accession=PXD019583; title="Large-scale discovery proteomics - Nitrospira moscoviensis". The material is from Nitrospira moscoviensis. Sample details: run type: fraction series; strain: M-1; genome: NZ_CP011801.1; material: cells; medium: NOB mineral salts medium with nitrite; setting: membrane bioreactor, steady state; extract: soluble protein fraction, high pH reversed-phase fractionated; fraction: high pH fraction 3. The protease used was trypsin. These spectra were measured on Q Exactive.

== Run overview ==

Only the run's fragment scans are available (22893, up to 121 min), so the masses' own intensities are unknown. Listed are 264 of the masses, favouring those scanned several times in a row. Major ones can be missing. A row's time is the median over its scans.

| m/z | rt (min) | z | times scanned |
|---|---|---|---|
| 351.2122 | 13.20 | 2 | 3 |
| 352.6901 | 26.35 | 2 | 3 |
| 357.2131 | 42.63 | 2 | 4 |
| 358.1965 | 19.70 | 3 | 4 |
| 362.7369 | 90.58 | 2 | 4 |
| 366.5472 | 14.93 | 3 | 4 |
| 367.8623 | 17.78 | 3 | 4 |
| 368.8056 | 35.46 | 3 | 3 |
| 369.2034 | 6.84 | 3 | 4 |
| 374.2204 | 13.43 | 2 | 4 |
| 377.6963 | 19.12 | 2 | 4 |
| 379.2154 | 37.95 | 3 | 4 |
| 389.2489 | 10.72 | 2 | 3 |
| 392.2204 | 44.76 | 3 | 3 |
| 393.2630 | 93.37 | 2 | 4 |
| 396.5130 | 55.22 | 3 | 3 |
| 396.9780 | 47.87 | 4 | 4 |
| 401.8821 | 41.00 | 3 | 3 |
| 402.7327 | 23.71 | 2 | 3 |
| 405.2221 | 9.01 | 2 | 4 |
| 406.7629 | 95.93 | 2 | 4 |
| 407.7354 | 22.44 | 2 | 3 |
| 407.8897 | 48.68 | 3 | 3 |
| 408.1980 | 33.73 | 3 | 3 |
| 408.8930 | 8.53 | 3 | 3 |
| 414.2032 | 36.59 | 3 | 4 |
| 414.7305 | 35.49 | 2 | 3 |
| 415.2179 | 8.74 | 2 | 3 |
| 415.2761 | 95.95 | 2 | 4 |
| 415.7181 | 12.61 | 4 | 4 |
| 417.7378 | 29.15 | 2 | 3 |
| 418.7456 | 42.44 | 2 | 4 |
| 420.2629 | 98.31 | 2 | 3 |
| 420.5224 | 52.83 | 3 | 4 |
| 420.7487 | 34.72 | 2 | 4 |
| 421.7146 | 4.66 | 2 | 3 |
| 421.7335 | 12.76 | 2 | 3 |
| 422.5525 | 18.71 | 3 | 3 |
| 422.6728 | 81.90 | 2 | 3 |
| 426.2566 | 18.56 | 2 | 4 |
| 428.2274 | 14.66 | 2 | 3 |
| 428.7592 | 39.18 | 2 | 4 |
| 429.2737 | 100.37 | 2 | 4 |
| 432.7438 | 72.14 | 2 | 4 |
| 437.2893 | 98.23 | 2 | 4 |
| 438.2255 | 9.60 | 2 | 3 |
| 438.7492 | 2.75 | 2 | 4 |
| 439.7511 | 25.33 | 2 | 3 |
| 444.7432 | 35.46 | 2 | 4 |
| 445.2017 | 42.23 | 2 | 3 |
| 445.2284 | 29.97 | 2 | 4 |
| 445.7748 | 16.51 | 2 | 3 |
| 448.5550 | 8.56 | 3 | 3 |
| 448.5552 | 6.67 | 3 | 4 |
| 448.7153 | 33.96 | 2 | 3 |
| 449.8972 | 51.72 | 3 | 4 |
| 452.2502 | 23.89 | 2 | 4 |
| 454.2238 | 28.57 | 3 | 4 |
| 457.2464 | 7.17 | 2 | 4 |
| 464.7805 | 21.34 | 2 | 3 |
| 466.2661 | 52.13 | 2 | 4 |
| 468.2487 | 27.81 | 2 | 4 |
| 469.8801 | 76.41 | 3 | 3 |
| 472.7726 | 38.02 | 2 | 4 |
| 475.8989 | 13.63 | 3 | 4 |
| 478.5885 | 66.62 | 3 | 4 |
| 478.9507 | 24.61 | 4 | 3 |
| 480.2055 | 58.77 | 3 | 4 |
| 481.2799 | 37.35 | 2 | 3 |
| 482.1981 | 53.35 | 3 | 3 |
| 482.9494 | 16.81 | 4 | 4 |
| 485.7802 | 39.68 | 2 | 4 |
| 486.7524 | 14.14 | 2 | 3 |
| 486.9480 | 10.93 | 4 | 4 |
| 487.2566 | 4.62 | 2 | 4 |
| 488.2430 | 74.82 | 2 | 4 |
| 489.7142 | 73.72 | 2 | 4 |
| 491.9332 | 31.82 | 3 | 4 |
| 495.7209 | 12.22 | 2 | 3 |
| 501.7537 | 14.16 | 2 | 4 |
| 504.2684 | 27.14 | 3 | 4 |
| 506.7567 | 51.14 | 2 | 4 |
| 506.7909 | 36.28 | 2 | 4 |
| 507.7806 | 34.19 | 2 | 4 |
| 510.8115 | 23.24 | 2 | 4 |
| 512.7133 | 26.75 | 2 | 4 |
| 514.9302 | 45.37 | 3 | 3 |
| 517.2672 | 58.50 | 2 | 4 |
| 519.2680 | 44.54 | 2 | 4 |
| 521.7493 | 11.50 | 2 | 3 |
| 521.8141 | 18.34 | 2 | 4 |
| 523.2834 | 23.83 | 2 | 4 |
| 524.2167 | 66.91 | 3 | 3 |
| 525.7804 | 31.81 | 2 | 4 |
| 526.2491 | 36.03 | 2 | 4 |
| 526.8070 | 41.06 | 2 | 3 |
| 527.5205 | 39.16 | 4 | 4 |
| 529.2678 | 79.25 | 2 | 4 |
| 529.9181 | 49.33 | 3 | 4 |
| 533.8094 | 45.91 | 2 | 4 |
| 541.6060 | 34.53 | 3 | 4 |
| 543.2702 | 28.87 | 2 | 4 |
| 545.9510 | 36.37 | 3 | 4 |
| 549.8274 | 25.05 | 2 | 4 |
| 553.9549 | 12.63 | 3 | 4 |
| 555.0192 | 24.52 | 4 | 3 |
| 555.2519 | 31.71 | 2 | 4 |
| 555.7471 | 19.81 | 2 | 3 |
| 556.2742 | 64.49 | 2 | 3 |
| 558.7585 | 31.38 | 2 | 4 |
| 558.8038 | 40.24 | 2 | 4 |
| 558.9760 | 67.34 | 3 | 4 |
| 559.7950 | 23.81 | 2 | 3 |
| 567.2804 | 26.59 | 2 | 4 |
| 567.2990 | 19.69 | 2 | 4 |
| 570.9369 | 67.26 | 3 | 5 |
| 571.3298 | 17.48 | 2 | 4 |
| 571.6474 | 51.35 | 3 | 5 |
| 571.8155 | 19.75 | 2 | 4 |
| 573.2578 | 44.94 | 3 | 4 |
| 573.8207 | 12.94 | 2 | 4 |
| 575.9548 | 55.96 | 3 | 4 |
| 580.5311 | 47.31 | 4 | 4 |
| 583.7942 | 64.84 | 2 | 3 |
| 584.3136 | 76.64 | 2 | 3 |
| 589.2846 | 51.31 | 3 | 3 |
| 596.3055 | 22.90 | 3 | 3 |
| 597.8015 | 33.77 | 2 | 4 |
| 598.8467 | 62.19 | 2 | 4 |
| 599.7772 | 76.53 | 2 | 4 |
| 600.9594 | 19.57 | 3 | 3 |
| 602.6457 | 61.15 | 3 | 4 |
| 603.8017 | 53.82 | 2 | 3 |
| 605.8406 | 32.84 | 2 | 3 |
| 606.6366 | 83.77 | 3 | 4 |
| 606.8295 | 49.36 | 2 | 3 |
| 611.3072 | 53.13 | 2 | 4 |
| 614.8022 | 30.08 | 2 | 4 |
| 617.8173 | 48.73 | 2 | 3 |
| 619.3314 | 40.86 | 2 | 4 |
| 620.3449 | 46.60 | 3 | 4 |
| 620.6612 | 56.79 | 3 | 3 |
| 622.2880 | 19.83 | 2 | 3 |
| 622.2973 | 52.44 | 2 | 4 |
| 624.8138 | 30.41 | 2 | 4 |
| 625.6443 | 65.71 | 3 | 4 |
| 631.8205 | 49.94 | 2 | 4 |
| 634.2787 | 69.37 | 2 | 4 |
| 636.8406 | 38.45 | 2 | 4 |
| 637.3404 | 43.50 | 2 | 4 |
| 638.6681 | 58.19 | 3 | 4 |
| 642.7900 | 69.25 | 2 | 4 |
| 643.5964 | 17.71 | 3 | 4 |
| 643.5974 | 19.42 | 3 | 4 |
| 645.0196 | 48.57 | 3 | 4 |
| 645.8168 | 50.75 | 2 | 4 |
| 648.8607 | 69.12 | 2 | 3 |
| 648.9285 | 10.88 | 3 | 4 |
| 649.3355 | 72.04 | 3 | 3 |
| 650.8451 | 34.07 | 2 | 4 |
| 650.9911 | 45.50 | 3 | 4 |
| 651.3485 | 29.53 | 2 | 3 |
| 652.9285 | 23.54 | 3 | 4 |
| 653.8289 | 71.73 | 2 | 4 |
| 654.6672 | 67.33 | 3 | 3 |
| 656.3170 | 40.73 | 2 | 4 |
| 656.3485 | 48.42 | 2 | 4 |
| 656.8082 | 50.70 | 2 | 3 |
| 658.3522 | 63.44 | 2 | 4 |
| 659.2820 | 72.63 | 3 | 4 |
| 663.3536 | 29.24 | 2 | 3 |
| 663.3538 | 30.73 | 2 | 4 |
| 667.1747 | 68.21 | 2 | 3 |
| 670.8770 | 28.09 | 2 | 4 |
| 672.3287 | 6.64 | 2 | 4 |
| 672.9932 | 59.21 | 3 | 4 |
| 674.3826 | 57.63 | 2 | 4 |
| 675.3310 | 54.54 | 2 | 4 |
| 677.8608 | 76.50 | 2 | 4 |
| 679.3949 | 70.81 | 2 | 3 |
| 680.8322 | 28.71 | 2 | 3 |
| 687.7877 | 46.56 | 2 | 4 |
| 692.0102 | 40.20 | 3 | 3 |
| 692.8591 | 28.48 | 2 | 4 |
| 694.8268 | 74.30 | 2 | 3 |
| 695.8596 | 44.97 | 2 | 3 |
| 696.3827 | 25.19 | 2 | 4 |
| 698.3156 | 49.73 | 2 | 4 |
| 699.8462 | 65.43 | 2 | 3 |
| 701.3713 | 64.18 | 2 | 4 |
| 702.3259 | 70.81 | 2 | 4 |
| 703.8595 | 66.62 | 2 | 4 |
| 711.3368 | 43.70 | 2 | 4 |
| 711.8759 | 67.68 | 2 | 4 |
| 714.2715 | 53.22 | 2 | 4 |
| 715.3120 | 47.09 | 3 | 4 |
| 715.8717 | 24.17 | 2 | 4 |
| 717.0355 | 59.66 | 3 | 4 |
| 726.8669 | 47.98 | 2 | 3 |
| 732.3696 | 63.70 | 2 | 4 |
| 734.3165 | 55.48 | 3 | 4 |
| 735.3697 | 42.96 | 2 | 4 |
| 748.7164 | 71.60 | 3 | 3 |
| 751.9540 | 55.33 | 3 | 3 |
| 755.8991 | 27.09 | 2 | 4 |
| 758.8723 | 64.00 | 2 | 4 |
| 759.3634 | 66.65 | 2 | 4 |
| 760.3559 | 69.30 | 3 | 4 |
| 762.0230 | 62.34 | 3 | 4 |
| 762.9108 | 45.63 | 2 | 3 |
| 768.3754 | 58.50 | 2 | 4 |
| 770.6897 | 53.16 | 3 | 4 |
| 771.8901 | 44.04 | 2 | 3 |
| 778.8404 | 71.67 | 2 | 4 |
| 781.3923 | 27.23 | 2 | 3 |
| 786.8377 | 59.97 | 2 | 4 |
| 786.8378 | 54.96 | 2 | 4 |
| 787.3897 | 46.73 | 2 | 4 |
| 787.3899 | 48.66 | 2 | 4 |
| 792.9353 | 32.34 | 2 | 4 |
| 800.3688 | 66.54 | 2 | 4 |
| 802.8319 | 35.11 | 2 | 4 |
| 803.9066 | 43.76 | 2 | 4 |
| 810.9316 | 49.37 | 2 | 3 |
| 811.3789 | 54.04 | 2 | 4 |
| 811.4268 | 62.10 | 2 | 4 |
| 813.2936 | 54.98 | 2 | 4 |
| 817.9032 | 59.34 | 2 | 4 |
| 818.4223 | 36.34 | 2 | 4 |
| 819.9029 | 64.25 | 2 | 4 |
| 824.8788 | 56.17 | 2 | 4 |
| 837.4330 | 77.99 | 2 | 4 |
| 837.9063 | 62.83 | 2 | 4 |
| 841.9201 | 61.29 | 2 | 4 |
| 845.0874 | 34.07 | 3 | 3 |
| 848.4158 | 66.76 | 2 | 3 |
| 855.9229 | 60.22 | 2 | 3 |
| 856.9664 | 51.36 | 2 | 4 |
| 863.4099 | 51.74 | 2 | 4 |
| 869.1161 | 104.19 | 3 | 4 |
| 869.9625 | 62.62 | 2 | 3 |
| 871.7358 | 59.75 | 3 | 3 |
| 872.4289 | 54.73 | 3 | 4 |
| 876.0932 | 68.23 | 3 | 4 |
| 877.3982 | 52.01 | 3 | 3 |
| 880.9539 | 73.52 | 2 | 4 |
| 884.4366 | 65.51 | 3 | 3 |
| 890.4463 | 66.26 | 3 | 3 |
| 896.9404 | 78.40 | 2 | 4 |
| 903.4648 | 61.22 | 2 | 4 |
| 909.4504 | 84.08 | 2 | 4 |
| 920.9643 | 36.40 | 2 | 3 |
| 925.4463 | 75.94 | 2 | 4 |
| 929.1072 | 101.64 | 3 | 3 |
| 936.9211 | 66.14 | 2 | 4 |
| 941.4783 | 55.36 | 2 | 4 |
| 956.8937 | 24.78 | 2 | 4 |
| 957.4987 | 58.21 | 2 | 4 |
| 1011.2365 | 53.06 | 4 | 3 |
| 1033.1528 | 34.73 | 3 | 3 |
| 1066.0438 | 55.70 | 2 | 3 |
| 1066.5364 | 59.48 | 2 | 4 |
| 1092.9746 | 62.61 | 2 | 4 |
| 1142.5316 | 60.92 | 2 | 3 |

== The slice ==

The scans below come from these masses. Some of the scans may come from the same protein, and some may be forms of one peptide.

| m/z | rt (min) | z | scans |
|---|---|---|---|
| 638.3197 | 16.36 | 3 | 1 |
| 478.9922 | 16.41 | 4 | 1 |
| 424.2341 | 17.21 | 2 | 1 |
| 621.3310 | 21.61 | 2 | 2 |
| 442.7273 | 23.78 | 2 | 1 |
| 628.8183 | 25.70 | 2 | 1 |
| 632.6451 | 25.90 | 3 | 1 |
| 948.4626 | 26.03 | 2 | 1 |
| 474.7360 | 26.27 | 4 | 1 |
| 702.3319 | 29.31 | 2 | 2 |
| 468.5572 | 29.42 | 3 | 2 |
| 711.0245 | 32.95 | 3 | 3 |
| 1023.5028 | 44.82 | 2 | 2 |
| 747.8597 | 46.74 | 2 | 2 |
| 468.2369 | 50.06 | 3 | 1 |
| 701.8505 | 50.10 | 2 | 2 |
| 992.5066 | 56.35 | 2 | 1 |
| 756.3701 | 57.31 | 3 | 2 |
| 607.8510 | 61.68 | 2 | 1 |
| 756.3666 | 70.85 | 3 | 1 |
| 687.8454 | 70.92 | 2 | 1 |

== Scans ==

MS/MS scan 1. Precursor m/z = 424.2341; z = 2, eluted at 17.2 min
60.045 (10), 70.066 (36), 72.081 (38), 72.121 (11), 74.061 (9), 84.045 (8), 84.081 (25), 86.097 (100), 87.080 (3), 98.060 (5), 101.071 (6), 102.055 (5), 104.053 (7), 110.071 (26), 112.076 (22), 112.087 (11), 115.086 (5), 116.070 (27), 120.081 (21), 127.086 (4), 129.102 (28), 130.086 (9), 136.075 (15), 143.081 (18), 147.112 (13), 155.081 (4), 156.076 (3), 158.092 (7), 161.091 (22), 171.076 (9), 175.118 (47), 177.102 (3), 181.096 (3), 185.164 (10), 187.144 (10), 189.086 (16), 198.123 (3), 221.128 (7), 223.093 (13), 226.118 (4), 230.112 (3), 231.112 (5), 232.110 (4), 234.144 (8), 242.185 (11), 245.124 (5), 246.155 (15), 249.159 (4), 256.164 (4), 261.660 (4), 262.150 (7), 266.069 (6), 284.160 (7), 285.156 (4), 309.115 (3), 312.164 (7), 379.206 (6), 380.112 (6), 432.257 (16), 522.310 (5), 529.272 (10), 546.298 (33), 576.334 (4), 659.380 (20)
Labelled peaks:
60.05,a1
74.06,Imm-T
86.10,Imm-L/I
112.09,Imm-R-NH3
158.09,y1-NH3
161.09,a2
171.08,b2-H2O
175.12,y1
189.09,b2
245.12,y2-NH3
262.15,y2
284.16,b3-H2O
285.16,internal-LNG
432.26,y4
529.27,y5-NH3
546.30,y5
659.38,y6
Proposed sequence: STLNGLSR, 99%
From: ATP synthase subunit delta (atpH, A0A0K2G789)

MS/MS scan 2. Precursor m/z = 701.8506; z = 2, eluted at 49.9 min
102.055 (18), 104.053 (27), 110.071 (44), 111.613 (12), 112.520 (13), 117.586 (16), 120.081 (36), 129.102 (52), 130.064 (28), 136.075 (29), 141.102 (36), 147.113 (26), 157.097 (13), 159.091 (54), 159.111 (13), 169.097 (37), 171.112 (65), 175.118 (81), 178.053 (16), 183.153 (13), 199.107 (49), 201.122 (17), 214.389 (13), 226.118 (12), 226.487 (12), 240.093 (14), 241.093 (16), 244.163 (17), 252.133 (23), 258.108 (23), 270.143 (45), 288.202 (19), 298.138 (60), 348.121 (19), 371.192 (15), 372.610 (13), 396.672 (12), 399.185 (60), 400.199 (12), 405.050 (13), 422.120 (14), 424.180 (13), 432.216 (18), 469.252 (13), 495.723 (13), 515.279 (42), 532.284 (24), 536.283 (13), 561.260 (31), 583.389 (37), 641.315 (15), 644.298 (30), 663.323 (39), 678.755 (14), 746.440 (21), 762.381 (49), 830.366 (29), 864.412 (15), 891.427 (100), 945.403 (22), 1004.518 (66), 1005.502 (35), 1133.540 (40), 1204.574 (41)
Labelled peaks:
102.06,Imm-E
104.05,Imm-M
171.11,a2
175.12,y1
199.11,b2
252.13,b3-H2O
270.14,b3
298.14,internal-PAE
371.19,a4
399.19,b4
532.28,y5
641.32,b6
663.32,y6
762.38,y7
891.43,y8
1004.52,y9
1133.54,y10
Proposed sequence: TPAEIEVMAQASR, 99%
From: Methionine aminopeptidase (map, A0A0K2G9K7)

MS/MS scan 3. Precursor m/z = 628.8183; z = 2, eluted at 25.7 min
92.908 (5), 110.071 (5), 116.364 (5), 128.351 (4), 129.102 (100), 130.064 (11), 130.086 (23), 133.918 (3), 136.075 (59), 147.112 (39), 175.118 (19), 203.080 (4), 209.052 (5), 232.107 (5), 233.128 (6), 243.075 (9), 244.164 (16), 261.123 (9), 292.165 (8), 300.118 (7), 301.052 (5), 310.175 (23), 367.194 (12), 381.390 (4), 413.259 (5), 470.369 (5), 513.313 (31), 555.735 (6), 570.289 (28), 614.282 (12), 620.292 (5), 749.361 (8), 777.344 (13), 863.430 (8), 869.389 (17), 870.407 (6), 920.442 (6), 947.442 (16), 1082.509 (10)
Labelled peaks:
129.10,y1-H2O
130.09,y1-NH3
136.08,Imm-Y
147.11,y1
292.17,y2-H2O
310.18,y2
367.19,y3
614.28,b5
620.29,precursor-NH3++
777.34,b6
947.44,b8
1082.51,y9-H2O
Proposed sequence: REEAQYLGYK, 90%
From: Metal-dependent carboxypeptidase (NITMOv2_0918, A0A0K2G9S9)

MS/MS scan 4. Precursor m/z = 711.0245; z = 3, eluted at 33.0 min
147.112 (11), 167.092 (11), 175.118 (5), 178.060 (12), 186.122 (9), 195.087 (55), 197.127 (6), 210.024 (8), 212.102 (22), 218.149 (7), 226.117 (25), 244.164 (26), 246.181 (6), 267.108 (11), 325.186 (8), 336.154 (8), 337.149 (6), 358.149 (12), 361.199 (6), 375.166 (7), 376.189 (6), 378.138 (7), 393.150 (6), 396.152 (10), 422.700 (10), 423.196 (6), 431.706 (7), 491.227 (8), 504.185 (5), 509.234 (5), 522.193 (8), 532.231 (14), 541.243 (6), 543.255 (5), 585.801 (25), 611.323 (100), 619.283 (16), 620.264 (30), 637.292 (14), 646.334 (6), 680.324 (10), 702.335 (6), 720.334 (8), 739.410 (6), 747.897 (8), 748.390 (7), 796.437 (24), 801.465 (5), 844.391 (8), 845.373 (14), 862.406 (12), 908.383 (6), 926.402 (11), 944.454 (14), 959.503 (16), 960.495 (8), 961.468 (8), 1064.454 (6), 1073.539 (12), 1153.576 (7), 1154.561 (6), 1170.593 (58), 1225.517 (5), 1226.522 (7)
Labelled peaks:
175.12,y1
186.12,internal-GK
197.13,internal-VP
212.10,internal-PN
226.12,internal-PQ
267.11,internal-HE
325.19,internal-PQV
361.20,b3-H2O
375.17,internal-PNY
378.14,internal-HEE-H2O
396.15,internal-HEE
422.70,b7-H2O++
423.20,b7-NH3++
431.71,b7++
491.23,b4-NH3
509.23,internal-LHEE
585.80,y11++
611.32,y6
619.28,b5-H2O
620.26,b5-NH3
637.29,b5
739.41,y7
747.90,y14++
796.44,y8
844.39,b7-H2O
845.37,b7-NH3
862.41,b7
944.45,b8-NH3
959.50,y9
961.47,b8
1073.54,y10
1153.58,y11-NH3
1154.56,b10-H2O
1170.59,y11
Proposed sequence: QLHEEPQVPNYGKPGQGPR, 99%
From: Methionine aminopeptidase (map, A0A0K2G9K7)

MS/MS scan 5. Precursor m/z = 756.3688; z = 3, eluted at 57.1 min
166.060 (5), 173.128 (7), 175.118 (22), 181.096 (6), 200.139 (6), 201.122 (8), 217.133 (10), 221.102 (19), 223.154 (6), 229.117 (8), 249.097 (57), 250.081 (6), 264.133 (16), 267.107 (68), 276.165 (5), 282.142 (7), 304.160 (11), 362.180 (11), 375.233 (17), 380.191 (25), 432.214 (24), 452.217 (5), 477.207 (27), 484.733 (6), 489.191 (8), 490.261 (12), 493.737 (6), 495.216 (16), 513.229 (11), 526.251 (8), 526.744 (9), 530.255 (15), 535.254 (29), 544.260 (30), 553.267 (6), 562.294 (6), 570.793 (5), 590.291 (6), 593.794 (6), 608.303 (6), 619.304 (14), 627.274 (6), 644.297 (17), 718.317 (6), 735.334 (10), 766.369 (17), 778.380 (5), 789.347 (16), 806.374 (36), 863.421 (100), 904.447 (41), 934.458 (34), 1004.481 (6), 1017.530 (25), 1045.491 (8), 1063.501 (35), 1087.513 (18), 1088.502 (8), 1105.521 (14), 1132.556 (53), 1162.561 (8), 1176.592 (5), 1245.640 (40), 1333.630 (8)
Labelled peaks:
173.13,internal-TV-CO
175.12,y1
201.12,internal-TV
229.12,internal-VE
276.17,y2
375.23,y3
432.21,y7++
452.22,b8++
490.26,y4
493.74,b9-H2O++
544.26,b10-H2O++
553.27,b10++
593.79,b11-H2O++
619.30,y5
718.32,b6-NH3
735.33,b6
766.37,y6
778.38,a7
789.35,b7-NH3
806.37,b7
863.42,y7
934.46,y8
1004.48,b9
1045.49,y9-H2O
1063.50,y9
1087.51,b10-H2O
1088.50,b10-NH3
1105.52,b10
1162.56,y10
1333.63,b12
Proposed sequence: QTYRGEAPTTVEAPFEDVTR, 99%
From: Methylaspartate mutase (NITMOv2_3302, A0A0K2GFF6)

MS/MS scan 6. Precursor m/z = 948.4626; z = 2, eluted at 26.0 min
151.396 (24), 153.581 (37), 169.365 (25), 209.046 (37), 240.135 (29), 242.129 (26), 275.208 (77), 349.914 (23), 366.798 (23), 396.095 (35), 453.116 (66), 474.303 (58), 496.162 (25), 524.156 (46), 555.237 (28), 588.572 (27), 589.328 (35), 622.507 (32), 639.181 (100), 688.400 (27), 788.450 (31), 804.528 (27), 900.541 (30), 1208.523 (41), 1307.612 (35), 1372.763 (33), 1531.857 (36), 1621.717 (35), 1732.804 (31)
Labelled peaks:
275.21,y2
396.10,b3
453.12,b4
474.30,y4
496.16,a5
524.16,b5
555.24,b10++
589.33,y5
639.18,b6
688.40,y6
900.54,y8
1208.52,b11
1307.61,b12
1372.76,y12
1621.72,b15
1732.80,b16-NH3
Proposed sequence: C[Pyro-carbamidomethyl]HDGADKTQIVVDAQKK, 70%
From: Uncharacterized protein (NITMOv2_3625, A0A0K2GHC7), if the peptide is right

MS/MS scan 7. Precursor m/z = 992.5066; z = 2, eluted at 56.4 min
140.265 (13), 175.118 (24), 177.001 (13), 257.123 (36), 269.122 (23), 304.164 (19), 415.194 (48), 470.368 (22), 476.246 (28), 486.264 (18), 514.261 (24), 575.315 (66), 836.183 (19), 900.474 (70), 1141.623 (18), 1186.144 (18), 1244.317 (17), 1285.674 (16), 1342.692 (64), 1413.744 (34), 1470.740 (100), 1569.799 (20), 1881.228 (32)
Labelled peaks: nothing assigned
Proposed sequence: unknown

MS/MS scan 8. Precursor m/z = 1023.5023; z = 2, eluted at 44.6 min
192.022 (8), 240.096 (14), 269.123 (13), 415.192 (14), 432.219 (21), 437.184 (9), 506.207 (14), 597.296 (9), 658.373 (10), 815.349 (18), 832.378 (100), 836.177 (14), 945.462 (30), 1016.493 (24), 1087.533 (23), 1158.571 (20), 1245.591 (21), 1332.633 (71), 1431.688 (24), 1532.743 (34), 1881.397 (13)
Labelled peaks:
269.12,b3-H2O
415.19,b4
432.22,y3
597.30,b6-H2O
815.35,y7-NH3
832.38,y7
945.46,y8
1016.49,y9
1087.53,y10
1158.57,y11
1245.59,y12
1332.63,y13
1431.69,y14
1532.74,y15
Proposed sequence: GTQQVTVSSAAALPSSEQER, 99%
From: ATP synthase subunit delta (atpH, A0A0K2G789)

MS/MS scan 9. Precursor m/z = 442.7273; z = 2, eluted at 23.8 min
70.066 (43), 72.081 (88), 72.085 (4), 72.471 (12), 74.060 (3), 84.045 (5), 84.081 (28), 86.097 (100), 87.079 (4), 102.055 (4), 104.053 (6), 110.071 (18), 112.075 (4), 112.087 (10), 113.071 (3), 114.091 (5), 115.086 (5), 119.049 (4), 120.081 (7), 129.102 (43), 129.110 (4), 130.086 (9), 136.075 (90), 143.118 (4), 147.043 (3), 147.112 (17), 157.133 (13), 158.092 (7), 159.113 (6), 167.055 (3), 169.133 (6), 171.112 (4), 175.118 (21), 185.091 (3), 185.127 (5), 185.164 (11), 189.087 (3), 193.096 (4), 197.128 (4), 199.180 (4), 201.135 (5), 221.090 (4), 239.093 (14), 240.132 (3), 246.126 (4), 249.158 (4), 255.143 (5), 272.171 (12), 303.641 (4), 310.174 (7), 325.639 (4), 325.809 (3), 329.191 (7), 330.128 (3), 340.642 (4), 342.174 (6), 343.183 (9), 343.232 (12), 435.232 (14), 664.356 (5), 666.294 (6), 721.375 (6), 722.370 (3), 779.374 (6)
Labelled peaks:
70.07,Imm-P
72.08,Imm-V
74.06,Imm-T
84.08,Imm-K-NH3
129.10,y1-H2O
130.09,y1-NH3
136.08,Imm-Y
147.11,y1
193.10,a2
221.09,b2
343.23,y3
664.36,y6
721.38,y7
Proposed sequence: YGYGTPVK, 50%
From: Aminoglycoside phosphotransferase domain-containing protein (NITMOv2_3843, A0A0K2GHY0), if the peptide is right

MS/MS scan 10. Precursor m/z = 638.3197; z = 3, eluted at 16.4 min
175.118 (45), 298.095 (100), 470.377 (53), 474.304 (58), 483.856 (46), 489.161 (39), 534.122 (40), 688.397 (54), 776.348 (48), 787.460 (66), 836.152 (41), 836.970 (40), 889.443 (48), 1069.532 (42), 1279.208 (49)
Labelled peaks:
298.10,b2
474.30,y4
688.40,y6
787.46,y7
Proposed sequence: C[Carbamidomethyl]HDGADKTQIVVDAQKK, 90%
From: Uncharacterized protein (NITMOv2_3625, A0A0K2GHC7)

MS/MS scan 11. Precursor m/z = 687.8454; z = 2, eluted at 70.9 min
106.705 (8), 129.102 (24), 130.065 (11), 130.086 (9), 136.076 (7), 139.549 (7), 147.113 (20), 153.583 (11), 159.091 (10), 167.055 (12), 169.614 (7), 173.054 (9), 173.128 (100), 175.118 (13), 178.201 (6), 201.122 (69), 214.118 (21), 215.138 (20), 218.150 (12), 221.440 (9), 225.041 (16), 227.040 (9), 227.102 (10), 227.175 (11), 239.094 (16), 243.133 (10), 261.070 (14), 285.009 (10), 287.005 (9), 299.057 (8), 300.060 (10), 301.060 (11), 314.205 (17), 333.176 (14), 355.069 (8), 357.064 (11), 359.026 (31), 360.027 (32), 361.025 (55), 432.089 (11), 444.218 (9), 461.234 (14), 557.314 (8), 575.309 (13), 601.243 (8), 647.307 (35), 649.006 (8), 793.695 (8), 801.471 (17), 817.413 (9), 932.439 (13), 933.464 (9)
Labelled peaks:
129.10,y1-H2O
130.09,y1-NH3
147.11,y1
159.09,Imm-W
173.13,a2
201.12,b2
218.15,y2
314.21,b3
333.18,y3
461.23,y4
647.31,y5
817.41,y7
932.44,y8
Proposed sequence: SLLEDAVWQDAK, 99%
From: Uncharacterized protein (NITMOv2_1728, A0A0K2GB23)

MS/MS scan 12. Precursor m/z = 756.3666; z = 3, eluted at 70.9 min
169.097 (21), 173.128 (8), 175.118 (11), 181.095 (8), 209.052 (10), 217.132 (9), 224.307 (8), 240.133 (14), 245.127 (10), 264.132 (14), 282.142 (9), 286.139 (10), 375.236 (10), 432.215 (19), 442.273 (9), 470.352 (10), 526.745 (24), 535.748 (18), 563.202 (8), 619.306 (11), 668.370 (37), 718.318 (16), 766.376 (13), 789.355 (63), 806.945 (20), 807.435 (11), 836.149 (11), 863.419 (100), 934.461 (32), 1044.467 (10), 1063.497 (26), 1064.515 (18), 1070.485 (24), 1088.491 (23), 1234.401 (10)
Same precursor as scan 5, but 14 min later. Recurring here: that scan's y1, y3, y5, y6, y7, y7++, y8 and y9.
Labelled peaks:
169.10,internal-AP
175.12,y1
217.13,internal-PF-CO
245.13,internal-PF
375.24,y3
432.22,y7++
619.31,y5
718.32,b6-NH3
766.38,y6
789.36,b7-NH3
863.42,y7
934.46,y8
1063.50,y9
1088.49,b10-NH3
Proposed sequence: QTYRGEAPTTVEAPFEDVTR, 90%
From: Methylaspartate mutase (NITMOv2_3302, A0A0K2GFF6)

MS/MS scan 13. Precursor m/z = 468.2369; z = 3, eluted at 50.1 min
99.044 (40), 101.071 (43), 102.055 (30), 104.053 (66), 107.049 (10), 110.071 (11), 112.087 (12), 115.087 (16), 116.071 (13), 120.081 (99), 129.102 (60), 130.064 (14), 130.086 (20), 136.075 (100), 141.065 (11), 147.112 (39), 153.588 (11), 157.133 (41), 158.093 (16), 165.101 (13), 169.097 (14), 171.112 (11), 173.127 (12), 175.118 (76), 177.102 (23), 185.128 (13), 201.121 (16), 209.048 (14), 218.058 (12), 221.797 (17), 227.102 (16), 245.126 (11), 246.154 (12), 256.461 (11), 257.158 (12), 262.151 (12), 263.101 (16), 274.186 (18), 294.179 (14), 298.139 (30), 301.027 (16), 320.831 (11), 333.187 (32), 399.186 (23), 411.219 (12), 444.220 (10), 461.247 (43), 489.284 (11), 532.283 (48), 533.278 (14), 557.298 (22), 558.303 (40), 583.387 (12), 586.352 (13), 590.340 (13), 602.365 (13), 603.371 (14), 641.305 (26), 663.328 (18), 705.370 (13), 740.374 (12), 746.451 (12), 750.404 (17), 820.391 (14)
Same neutral mass as scan 2, at another charge and at about the same time. Shared peaks include that scan's b4, b6, y1, y5 and y6.
Labelled peaks:
101.07,Imm-Q
102.06,Imm-E
104.05,Imm-M
112.09,Imm-R-NH3
158.09,y1-NH3
171.11,a2
175.12,y1
245.13,y2-NH3
262.15,y2
298.14,internal-PAE
333.19,y3
399.19,b4
444.22,y4-NH3
461.25,y4
532.28,y5
641.31,b6
663.33,y6
740.37,b7
Proposed sequence: TPAEIEVMAQASR, 99%
From: Methionine aminopeptidase (map, A0A0K2G9K7)

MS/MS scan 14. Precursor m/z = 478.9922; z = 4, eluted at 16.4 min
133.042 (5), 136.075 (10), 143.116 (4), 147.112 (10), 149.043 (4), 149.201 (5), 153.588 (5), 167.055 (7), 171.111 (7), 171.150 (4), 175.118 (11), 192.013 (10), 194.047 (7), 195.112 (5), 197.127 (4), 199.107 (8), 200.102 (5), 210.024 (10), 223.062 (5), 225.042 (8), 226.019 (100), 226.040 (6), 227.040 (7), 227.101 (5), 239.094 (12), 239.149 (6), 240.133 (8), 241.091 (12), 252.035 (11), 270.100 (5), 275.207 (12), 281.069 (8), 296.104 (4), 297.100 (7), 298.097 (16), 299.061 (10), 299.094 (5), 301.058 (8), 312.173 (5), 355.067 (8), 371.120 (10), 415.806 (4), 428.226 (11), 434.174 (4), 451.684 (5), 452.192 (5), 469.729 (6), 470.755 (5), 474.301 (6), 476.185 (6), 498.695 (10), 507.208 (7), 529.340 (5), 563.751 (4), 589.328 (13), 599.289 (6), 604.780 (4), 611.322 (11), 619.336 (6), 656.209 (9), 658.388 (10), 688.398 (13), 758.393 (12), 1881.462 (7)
The same neutral mass as scan 10, in a different charge state and at about the same time. The peaks in common include that scan's b2, y4 and y6.
Labelled peaks:
133.04,a1
147.11,y1
270.10,a2
275.21,y2
298.10,b2
434.17,b8-H2O++
474.30,y4
498.70,b9-NH3++
507.21,b9++
563.75,b10++
589.33,y5
656.21,b6
688.40,y6
Proposed sequence: C[Carbamidomethyl]HDGADKTQIVVDAQKK, 99%
From: Uncharacterized protein (NITMOv2_3625, A0A0K2GHC7)

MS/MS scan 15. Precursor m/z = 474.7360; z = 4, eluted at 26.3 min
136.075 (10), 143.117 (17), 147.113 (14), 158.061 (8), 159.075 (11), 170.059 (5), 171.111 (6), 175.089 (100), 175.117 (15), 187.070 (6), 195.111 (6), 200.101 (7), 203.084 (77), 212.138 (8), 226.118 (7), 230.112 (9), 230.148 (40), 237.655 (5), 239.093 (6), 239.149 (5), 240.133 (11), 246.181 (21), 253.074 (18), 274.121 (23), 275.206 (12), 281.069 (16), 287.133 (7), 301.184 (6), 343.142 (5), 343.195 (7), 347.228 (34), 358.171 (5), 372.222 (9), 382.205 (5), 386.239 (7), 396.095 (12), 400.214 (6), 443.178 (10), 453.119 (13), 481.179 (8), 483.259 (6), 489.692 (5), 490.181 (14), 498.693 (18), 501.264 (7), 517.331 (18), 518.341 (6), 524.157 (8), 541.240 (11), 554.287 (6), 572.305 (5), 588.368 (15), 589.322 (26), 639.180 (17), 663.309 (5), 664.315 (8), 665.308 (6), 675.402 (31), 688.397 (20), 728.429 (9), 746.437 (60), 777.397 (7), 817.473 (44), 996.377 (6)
Against scan 14, the neutral mass is about 17.02 Da lighter. The peaks in common include scan 14's y1, y2, y5 and y6. Shifted by that mass, divided by the ion's charge: scan 14's b2 to 281.07, b6 to 639.18, b9++ to 498.69.
Labelled peaks:
147.11,y1
237.66,y4++
253.07,a2
275.21,y2
281.07,b2
343.20,internal-TQI
386.24,y3-NH3
396.10,b3
453.12,b4
489.69,b9-H2O++
490.18,b9-NH3++
498.69,b9++
524.16,b5
541.24,b15+++
572.31,y5-NH3
589.32,y5
639.18,b6
688.40,y6
996.38,b9
Proposed sequence: C[Pyro-carbamidomethyl]HDGADKTQIVVDAQKK, 75%
From: Uncharacterized protein (NITMOv2_3625, A0A0K2GHC7), if the peptide is right

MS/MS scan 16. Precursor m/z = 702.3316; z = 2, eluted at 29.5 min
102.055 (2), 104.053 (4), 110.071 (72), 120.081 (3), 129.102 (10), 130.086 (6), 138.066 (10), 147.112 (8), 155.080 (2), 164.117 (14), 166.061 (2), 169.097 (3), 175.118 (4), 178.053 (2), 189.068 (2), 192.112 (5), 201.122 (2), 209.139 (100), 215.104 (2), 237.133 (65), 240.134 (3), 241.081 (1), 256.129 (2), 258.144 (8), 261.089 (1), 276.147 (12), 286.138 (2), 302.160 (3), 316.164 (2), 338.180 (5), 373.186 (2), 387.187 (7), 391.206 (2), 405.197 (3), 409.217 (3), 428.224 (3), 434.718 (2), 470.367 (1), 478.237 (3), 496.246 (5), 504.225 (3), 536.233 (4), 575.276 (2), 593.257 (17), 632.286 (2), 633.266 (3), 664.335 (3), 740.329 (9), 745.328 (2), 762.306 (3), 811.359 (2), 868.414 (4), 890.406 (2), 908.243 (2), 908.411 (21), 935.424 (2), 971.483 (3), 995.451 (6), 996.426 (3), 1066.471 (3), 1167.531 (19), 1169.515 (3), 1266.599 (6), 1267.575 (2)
Labelled peaks:
102.06,Imm-E
104.05,Imm-M
110.07,Imm-H
120.08,Imm-F
129.10,y1-H2O
130.09,y1-NH3
147.11,y1
169.10,internal-PA
189.07,internal-GM
201.12,internal-VT
209.14,a2
237.13,b2
256.13,internal-ASP
258.14,y2-H2O
261.09,internal-ME
316.16,internal-PAF
338.18,b3
373.19,internal-PAFG
387.19,y3-H2O
391.21,b4-H2O
405.20,y3
409.22,b4
434.72,b9++
478.24,b5-H2O
496.25,b5
504.23,internal-PAFGM
536.23,y4
593.26,y5
633.27,internal-PAFGME
664.34,b7
740.33,y6
811.36,y7
868.41,b9
890.41,y8-H2O
908.41,y8
995.45,y9
1066.47,y10
1167.53,y11
1266.60,y12
Proposed sequence: HVTASPAFGMEEK, 99%
From: ATP synthase subunit delta (atpH, A0A0K2G789)

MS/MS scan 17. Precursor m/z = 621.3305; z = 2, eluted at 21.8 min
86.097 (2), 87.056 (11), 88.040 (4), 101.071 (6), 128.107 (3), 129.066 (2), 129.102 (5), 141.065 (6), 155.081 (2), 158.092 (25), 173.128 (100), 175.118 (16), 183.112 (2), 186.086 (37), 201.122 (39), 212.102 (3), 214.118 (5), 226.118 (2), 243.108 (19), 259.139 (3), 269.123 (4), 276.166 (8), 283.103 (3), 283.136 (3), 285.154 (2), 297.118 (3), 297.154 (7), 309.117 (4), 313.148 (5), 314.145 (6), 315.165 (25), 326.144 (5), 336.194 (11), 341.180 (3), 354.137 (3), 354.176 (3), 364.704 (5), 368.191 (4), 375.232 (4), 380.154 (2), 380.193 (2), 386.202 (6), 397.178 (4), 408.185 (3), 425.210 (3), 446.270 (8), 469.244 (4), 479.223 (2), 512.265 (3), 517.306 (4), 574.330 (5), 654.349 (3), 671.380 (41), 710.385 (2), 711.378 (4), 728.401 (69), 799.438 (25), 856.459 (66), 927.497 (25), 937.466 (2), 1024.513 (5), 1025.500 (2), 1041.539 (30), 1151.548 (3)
Labelled peaks:
87.06,Imm-N
101.07,internal-AG-CO
129.07,internal-AG
155.08,internal-GP
158.09,y1-NH3
173.13,a2
175.12,y1
183.11,b2-H2O
186.09,internal-NA
201.12,b2
212.10,internal-GPG
214.12,internal-VN
226.12,internal-AGP
243.11,internal-NAG
259.14,y2-NH3
276.17,y2
283.14,internal-GAGP
285.15,internal-VNA
297.15,b3-H2O
314.15,internal-NAGA
315.17,b3
336.19,y7++
364.70,y8++
368.19,b4-H2O
375.23,y3
386.20,b4
425.21,b5-H2O
446.27,y4
512.27,y12-H2O++
517.31,y5
574.33,y6
654.35,y7-NH3
671.38,y7
710.39,y8-H2O
711.38,y8-NH3
728.40,y8
799.44,y9
856.46,y10
927.50,y11
1024.51,y12-NH3
1041.54,y12
Proposed sequence: TVNAGAGPGAAVTR, 99%
From: Methylaspartate mutase (NITMOv2_3302, A0A0K2GFF6)

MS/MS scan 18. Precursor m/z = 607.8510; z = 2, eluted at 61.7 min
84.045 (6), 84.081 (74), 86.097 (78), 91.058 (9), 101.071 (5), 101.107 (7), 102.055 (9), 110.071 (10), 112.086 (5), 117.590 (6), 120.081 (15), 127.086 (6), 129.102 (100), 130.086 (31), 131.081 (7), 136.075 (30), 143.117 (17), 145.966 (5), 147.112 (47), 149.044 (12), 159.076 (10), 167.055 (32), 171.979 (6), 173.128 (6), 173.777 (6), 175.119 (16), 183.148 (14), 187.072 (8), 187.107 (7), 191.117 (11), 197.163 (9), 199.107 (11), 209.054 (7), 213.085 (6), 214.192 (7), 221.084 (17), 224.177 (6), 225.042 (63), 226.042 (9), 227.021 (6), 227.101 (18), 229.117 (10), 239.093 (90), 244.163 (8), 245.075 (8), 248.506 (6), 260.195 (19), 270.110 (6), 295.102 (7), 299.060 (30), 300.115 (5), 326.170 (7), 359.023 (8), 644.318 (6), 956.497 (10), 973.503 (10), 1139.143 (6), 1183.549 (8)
Labelled peaks:
84.05,Imm-E-H2O
84.08,Imm-K-NH3
86.10,Imm-L/I
101.07,Imm-Q
101.11,a1
102.06,Imm-E
129.10,y1-H2O
130.09,y1-NH3
147.11,y1
214.19,a2
224.18,b2-H2O
260.20,y2
956.50,y8-NH3
973.50,y8
Proposed sequence: KIQDILDEIK, 65%
From: Uncharacterized protein (NITMOv2_1728, A0A0K2GB23), if the peptide is right

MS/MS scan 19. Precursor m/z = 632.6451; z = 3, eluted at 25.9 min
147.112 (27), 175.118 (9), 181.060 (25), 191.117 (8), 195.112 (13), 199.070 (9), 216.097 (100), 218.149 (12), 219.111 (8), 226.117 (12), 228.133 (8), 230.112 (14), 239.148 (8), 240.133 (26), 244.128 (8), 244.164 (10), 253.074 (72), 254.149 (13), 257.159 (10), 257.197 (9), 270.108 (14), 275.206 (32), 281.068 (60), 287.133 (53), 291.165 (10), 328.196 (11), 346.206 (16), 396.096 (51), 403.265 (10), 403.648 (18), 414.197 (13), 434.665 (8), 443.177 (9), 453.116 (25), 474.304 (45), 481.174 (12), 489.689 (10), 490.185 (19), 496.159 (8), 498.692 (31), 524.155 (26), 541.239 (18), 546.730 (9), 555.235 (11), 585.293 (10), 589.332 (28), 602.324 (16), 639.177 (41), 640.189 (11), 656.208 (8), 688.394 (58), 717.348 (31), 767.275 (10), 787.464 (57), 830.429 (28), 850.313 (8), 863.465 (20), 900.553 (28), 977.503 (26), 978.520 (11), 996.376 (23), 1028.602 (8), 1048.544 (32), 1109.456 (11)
Relative to scan 10, this peptide measures about 17.02 Da lighter. Shared peaks include scan 10's y4, y6 and y7. Shifted by that mass: scan 10's b2 to 281.07.
Labelled peaks:
147.11,y1
230.11,internal-TQ
244.13,internal-DK
253.07,a2
257.16,internal-QK
257.20,y2-H2O
275.21,y2
281.07,b2
328.20,internal-AQK
396.10,b3
403.27,y3
414.20,internal-VDAQ
434.67,b8++
453.12,b4
474.30,y4
489.69,b9-H2O++
490.19,b9-NH3++
496.16,a5
498.69,b9++
524.16,b5
555.24,b10++
589.33,y5
639.18,b6
688.39,y6
767.28,b7
787.46,y7
850.31,b8-H2O
900.55,y8
996.38,b9
1028.60,y9
1109.46,b10
Proposed sequence: C[Pyro-carbamidomethyl]HDGADKTQIVVDAQKK, 75%
From: Uncharacterized protein (NITMOv2_3625, A0A0K2GHC7), if the peptide is right

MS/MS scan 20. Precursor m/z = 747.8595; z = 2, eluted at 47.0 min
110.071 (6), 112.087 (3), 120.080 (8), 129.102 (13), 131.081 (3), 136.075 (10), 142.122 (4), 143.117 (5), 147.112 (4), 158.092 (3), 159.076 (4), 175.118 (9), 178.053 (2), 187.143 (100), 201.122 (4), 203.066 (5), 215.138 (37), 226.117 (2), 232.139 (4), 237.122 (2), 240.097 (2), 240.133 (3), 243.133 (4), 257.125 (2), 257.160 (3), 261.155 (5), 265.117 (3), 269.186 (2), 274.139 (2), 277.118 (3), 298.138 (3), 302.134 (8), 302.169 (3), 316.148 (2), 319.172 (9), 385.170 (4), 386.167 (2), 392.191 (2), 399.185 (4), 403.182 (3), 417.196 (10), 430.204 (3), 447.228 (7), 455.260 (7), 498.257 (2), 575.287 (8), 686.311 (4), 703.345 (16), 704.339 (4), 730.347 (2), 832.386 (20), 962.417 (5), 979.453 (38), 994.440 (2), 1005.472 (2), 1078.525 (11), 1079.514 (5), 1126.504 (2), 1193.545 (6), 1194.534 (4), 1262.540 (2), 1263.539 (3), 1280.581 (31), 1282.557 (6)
Labelled peaks:
112.09,Imm-R-NH3
120.08,Imm-F
158.09,y1-NH3
175.12,y1
187.14,a2
201.12,internal-IS
203.07,internal-SD
215.14,b2
232.14,y2
257.13,internal-QQ
277.12,internal-FE
298.14,internal-ISD-H2O
302.13,internal-SDV
302.17,b3
316.15,internal-ISD
319.17,y3
386.17,internal-EQQ
399.19,b4-H2O
417.20,b4
430.20,y4-NH3
447.23,y4
498.26,b5-H2O
575.29,y5
686.31,y6-NH3
703.35,y6
832.39,y7
979.45,y8
1078.53,y9
1193.55,y10
1280.58,y11
Proposed sequence: TISDVFEQQQSGR, 99%
From: Methylaspartate mutase (NITMOv2_3302, A0A0K2GFF6)

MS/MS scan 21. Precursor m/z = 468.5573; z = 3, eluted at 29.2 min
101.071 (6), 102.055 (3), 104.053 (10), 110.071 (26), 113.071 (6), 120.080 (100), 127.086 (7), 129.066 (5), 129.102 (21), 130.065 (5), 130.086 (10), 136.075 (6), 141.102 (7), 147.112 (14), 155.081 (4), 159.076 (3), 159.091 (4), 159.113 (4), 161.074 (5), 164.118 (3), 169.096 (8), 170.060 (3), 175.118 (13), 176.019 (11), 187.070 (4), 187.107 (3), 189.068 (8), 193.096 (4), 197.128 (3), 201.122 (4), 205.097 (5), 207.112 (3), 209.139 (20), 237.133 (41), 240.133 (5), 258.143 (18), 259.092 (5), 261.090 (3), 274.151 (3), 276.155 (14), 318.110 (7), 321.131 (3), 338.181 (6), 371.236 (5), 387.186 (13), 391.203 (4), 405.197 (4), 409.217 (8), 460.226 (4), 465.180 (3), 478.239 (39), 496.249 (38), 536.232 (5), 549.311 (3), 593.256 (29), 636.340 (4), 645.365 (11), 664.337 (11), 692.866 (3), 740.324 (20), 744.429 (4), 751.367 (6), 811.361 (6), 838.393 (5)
Same neutral mass as scan 16, in a different charge state and at about the same time. Recurring here: that scan's b5, b7, y1, y3, y4, y5, y6 and y7.
Labelled peaks:
102.06,Imm-E
104.05,Imm-M
110.07,Imm-H
120.08,Imm-F
129.10,y1-H2O
130.09,y1-NH3
141.10,internal-PA-CO
147.11,y1
159.08,internal-AS
161.07,internal-GM-CO
169.10,internal-PA
189.07,internal-GM
201.12,internal-VT
205.10,internal-FG
209.14,a2
237.13,b2
258.14,y2-H2O
259.09,internal-EE
261.09,internal-ME
276.16,y2
318.11,internal-GME
338.18,b3
387.19,y3-H2O
391.20,b4-H2O
405.20,y3
409.22,b4
465.18,internal-FGME
478.24,b5-H2O
496.25,b5
536.23,y4
593.26,y5
636.34,a7
664.34,b7
740.32,y6
811.36,y7
Proposed sequence: HVTASPAFGMEEK, 99%
From: ATP synthase subunit delta (atpH, A0A0K2G789)

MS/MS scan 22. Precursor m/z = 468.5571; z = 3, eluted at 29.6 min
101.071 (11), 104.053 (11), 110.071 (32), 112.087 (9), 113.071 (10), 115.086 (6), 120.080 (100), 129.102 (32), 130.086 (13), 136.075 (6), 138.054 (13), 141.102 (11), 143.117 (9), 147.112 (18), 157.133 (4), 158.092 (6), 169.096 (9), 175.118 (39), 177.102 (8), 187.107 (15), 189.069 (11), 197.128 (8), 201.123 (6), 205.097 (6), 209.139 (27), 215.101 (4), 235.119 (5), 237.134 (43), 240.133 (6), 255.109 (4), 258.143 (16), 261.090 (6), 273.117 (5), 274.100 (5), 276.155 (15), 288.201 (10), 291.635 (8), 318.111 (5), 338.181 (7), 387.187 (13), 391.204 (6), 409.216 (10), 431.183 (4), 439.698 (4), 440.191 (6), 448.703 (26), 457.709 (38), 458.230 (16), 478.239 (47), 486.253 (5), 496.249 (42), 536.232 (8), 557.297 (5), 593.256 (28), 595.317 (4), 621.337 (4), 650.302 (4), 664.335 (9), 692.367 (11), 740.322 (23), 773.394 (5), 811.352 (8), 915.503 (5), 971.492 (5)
The same precursor as scan 21 and at about the same time. Shared peaks include that scan's b5, b7, y1, y2, y4, y5, y6 and y7.
Labelled peaks:
104.05,Imm-M
110.07,Imm-H
120.08,Imm-F
129.10,y1-H2O
130.09,y1-NH3
141.10,internal-PA-CO
147.11,y1
169.10,internal-PA
177.10,internal-FG-CO
189.07,internal-GM
201.12,internal-VT
205.10,internal-FG
209.14,a2
237.13,b2
258.14,y2-H2O
261.09,internal-ME
276.16,y2
318.11,internal-GME
338.18,b3
387.19,y3-H2O
391.20,b4-H2O
409.22,b4
478.24,b5-H2O
496.25,b5
536.23,y4
593.26,y5
664.34,b7
740.32,y6
811.35,y7
Proposed sequence: HVTASPAFGMEEK, 99%
From: ATP synthase subunit delta (atpH, A0A0K2G789)

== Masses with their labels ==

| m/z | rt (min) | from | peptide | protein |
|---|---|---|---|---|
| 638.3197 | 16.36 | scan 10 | C[Carbamidomethyl]HDGADKTQIVVDAQKK | Uncharacterized protein (A0A0K2GHC7) |
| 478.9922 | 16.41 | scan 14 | C[Carbamidomethyl]HDGADKTQIVVDAQKK | Uncharacterized protein (A0A0K2GHC7) |
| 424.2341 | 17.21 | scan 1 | STLNGLSR | atpH |
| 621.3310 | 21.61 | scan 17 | TVNAGAGPGAAVTR | Methylaspartate mutase (A0A0K2GFF6) |
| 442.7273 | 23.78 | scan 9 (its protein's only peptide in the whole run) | YGYGTPVK (uncertain) | Aminoglycoside phosphotransferase domain-containing protein (A0A0K2GHY0), if the peptide is right (rests on one peptide) |
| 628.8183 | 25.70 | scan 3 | REEAQYLGYK | Metal-dependent carboxypeptidase (A0A0K2G9S9) |
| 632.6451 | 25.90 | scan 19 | C[Pyro-carbamidomethyl]HDGADKTQIVVDAQKK (uncertain) | Uncharacterized protein (A0A0K2GHC7), if the peptide is right |
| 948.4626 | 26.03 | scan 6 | C[Pyro-carbamidomethyl]HDGADKTQIVVDAQKK (uncertain) | Uncharacterized protein (A0A0K2GHC7), if the peptide is right |
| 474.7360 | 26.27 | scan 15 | C[Pyro-carbamidomethyl]HDGADKTQIVVDAQKK (uncertain) | Uncharacterized protein (A0A0K2GHC7), if the peptide is right |
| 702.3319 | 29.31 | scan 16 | HVTASPAFGMEEK | atpH |
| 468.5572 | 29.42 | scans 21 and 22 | HVTASPAFGMEEK | atpH |
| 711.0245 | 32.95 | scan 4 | QLHEEPQVPNYGKPGQGPR | map |
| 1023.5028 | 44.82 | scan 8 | GTQQVTVSSAAALPSSEQER | atpH |
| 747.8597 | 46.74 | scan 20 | TISDVFEQQQSGR | Methylaspartate mutase (A0A0K2GFF6) |
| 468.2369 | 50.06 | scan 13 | TPAEIEVMAQASR | map |
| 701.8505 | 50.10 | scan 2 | TPAEIEVMAQASR | map |
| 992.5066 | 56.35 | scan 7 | unassigned | - |
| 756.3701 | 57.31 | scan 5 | QTYRGEAPTTVEAPFEDVTR | Methylaspartate mutase (A0A0K2GFF6) |
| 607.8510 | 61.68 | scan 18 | KIQDILDEIK (uncertain) | Uncharacterized protein (A0A0K2GB23), if the peptide is right |
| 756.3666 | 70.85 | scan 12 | QTYRGEAPTTVEAPFEDVTR | Methylaspartate mutase (A0A0K2GFF6) |
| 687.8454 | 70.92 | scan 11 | SLLEDAVWQDAK | Uncharacterized protein (A0A0K2GB23) |

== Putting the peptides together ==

- Scans 1, 8, 16, 21 and 22: 3 peptides of ATP synthase subunit delta (atpH, A0A0K2G789). These scans cover residues 47-54, 64-76 and 125-144 of its 198 residues.
- Scans 2, 4 and 13: 2 peptides of Methionine aminopeptidase (map, A0A0K2G9K7). These scans cover residues 6-18 and 173-191 of its 254 residues.
- Scans 5, 12, 17 and 20: 3 peptides of Methylaspartate mutase (NITMOv2_3302, A0A0K2GFF6). These scans cover residues 42-61, 409-421 and 556-569 of its 615 residues.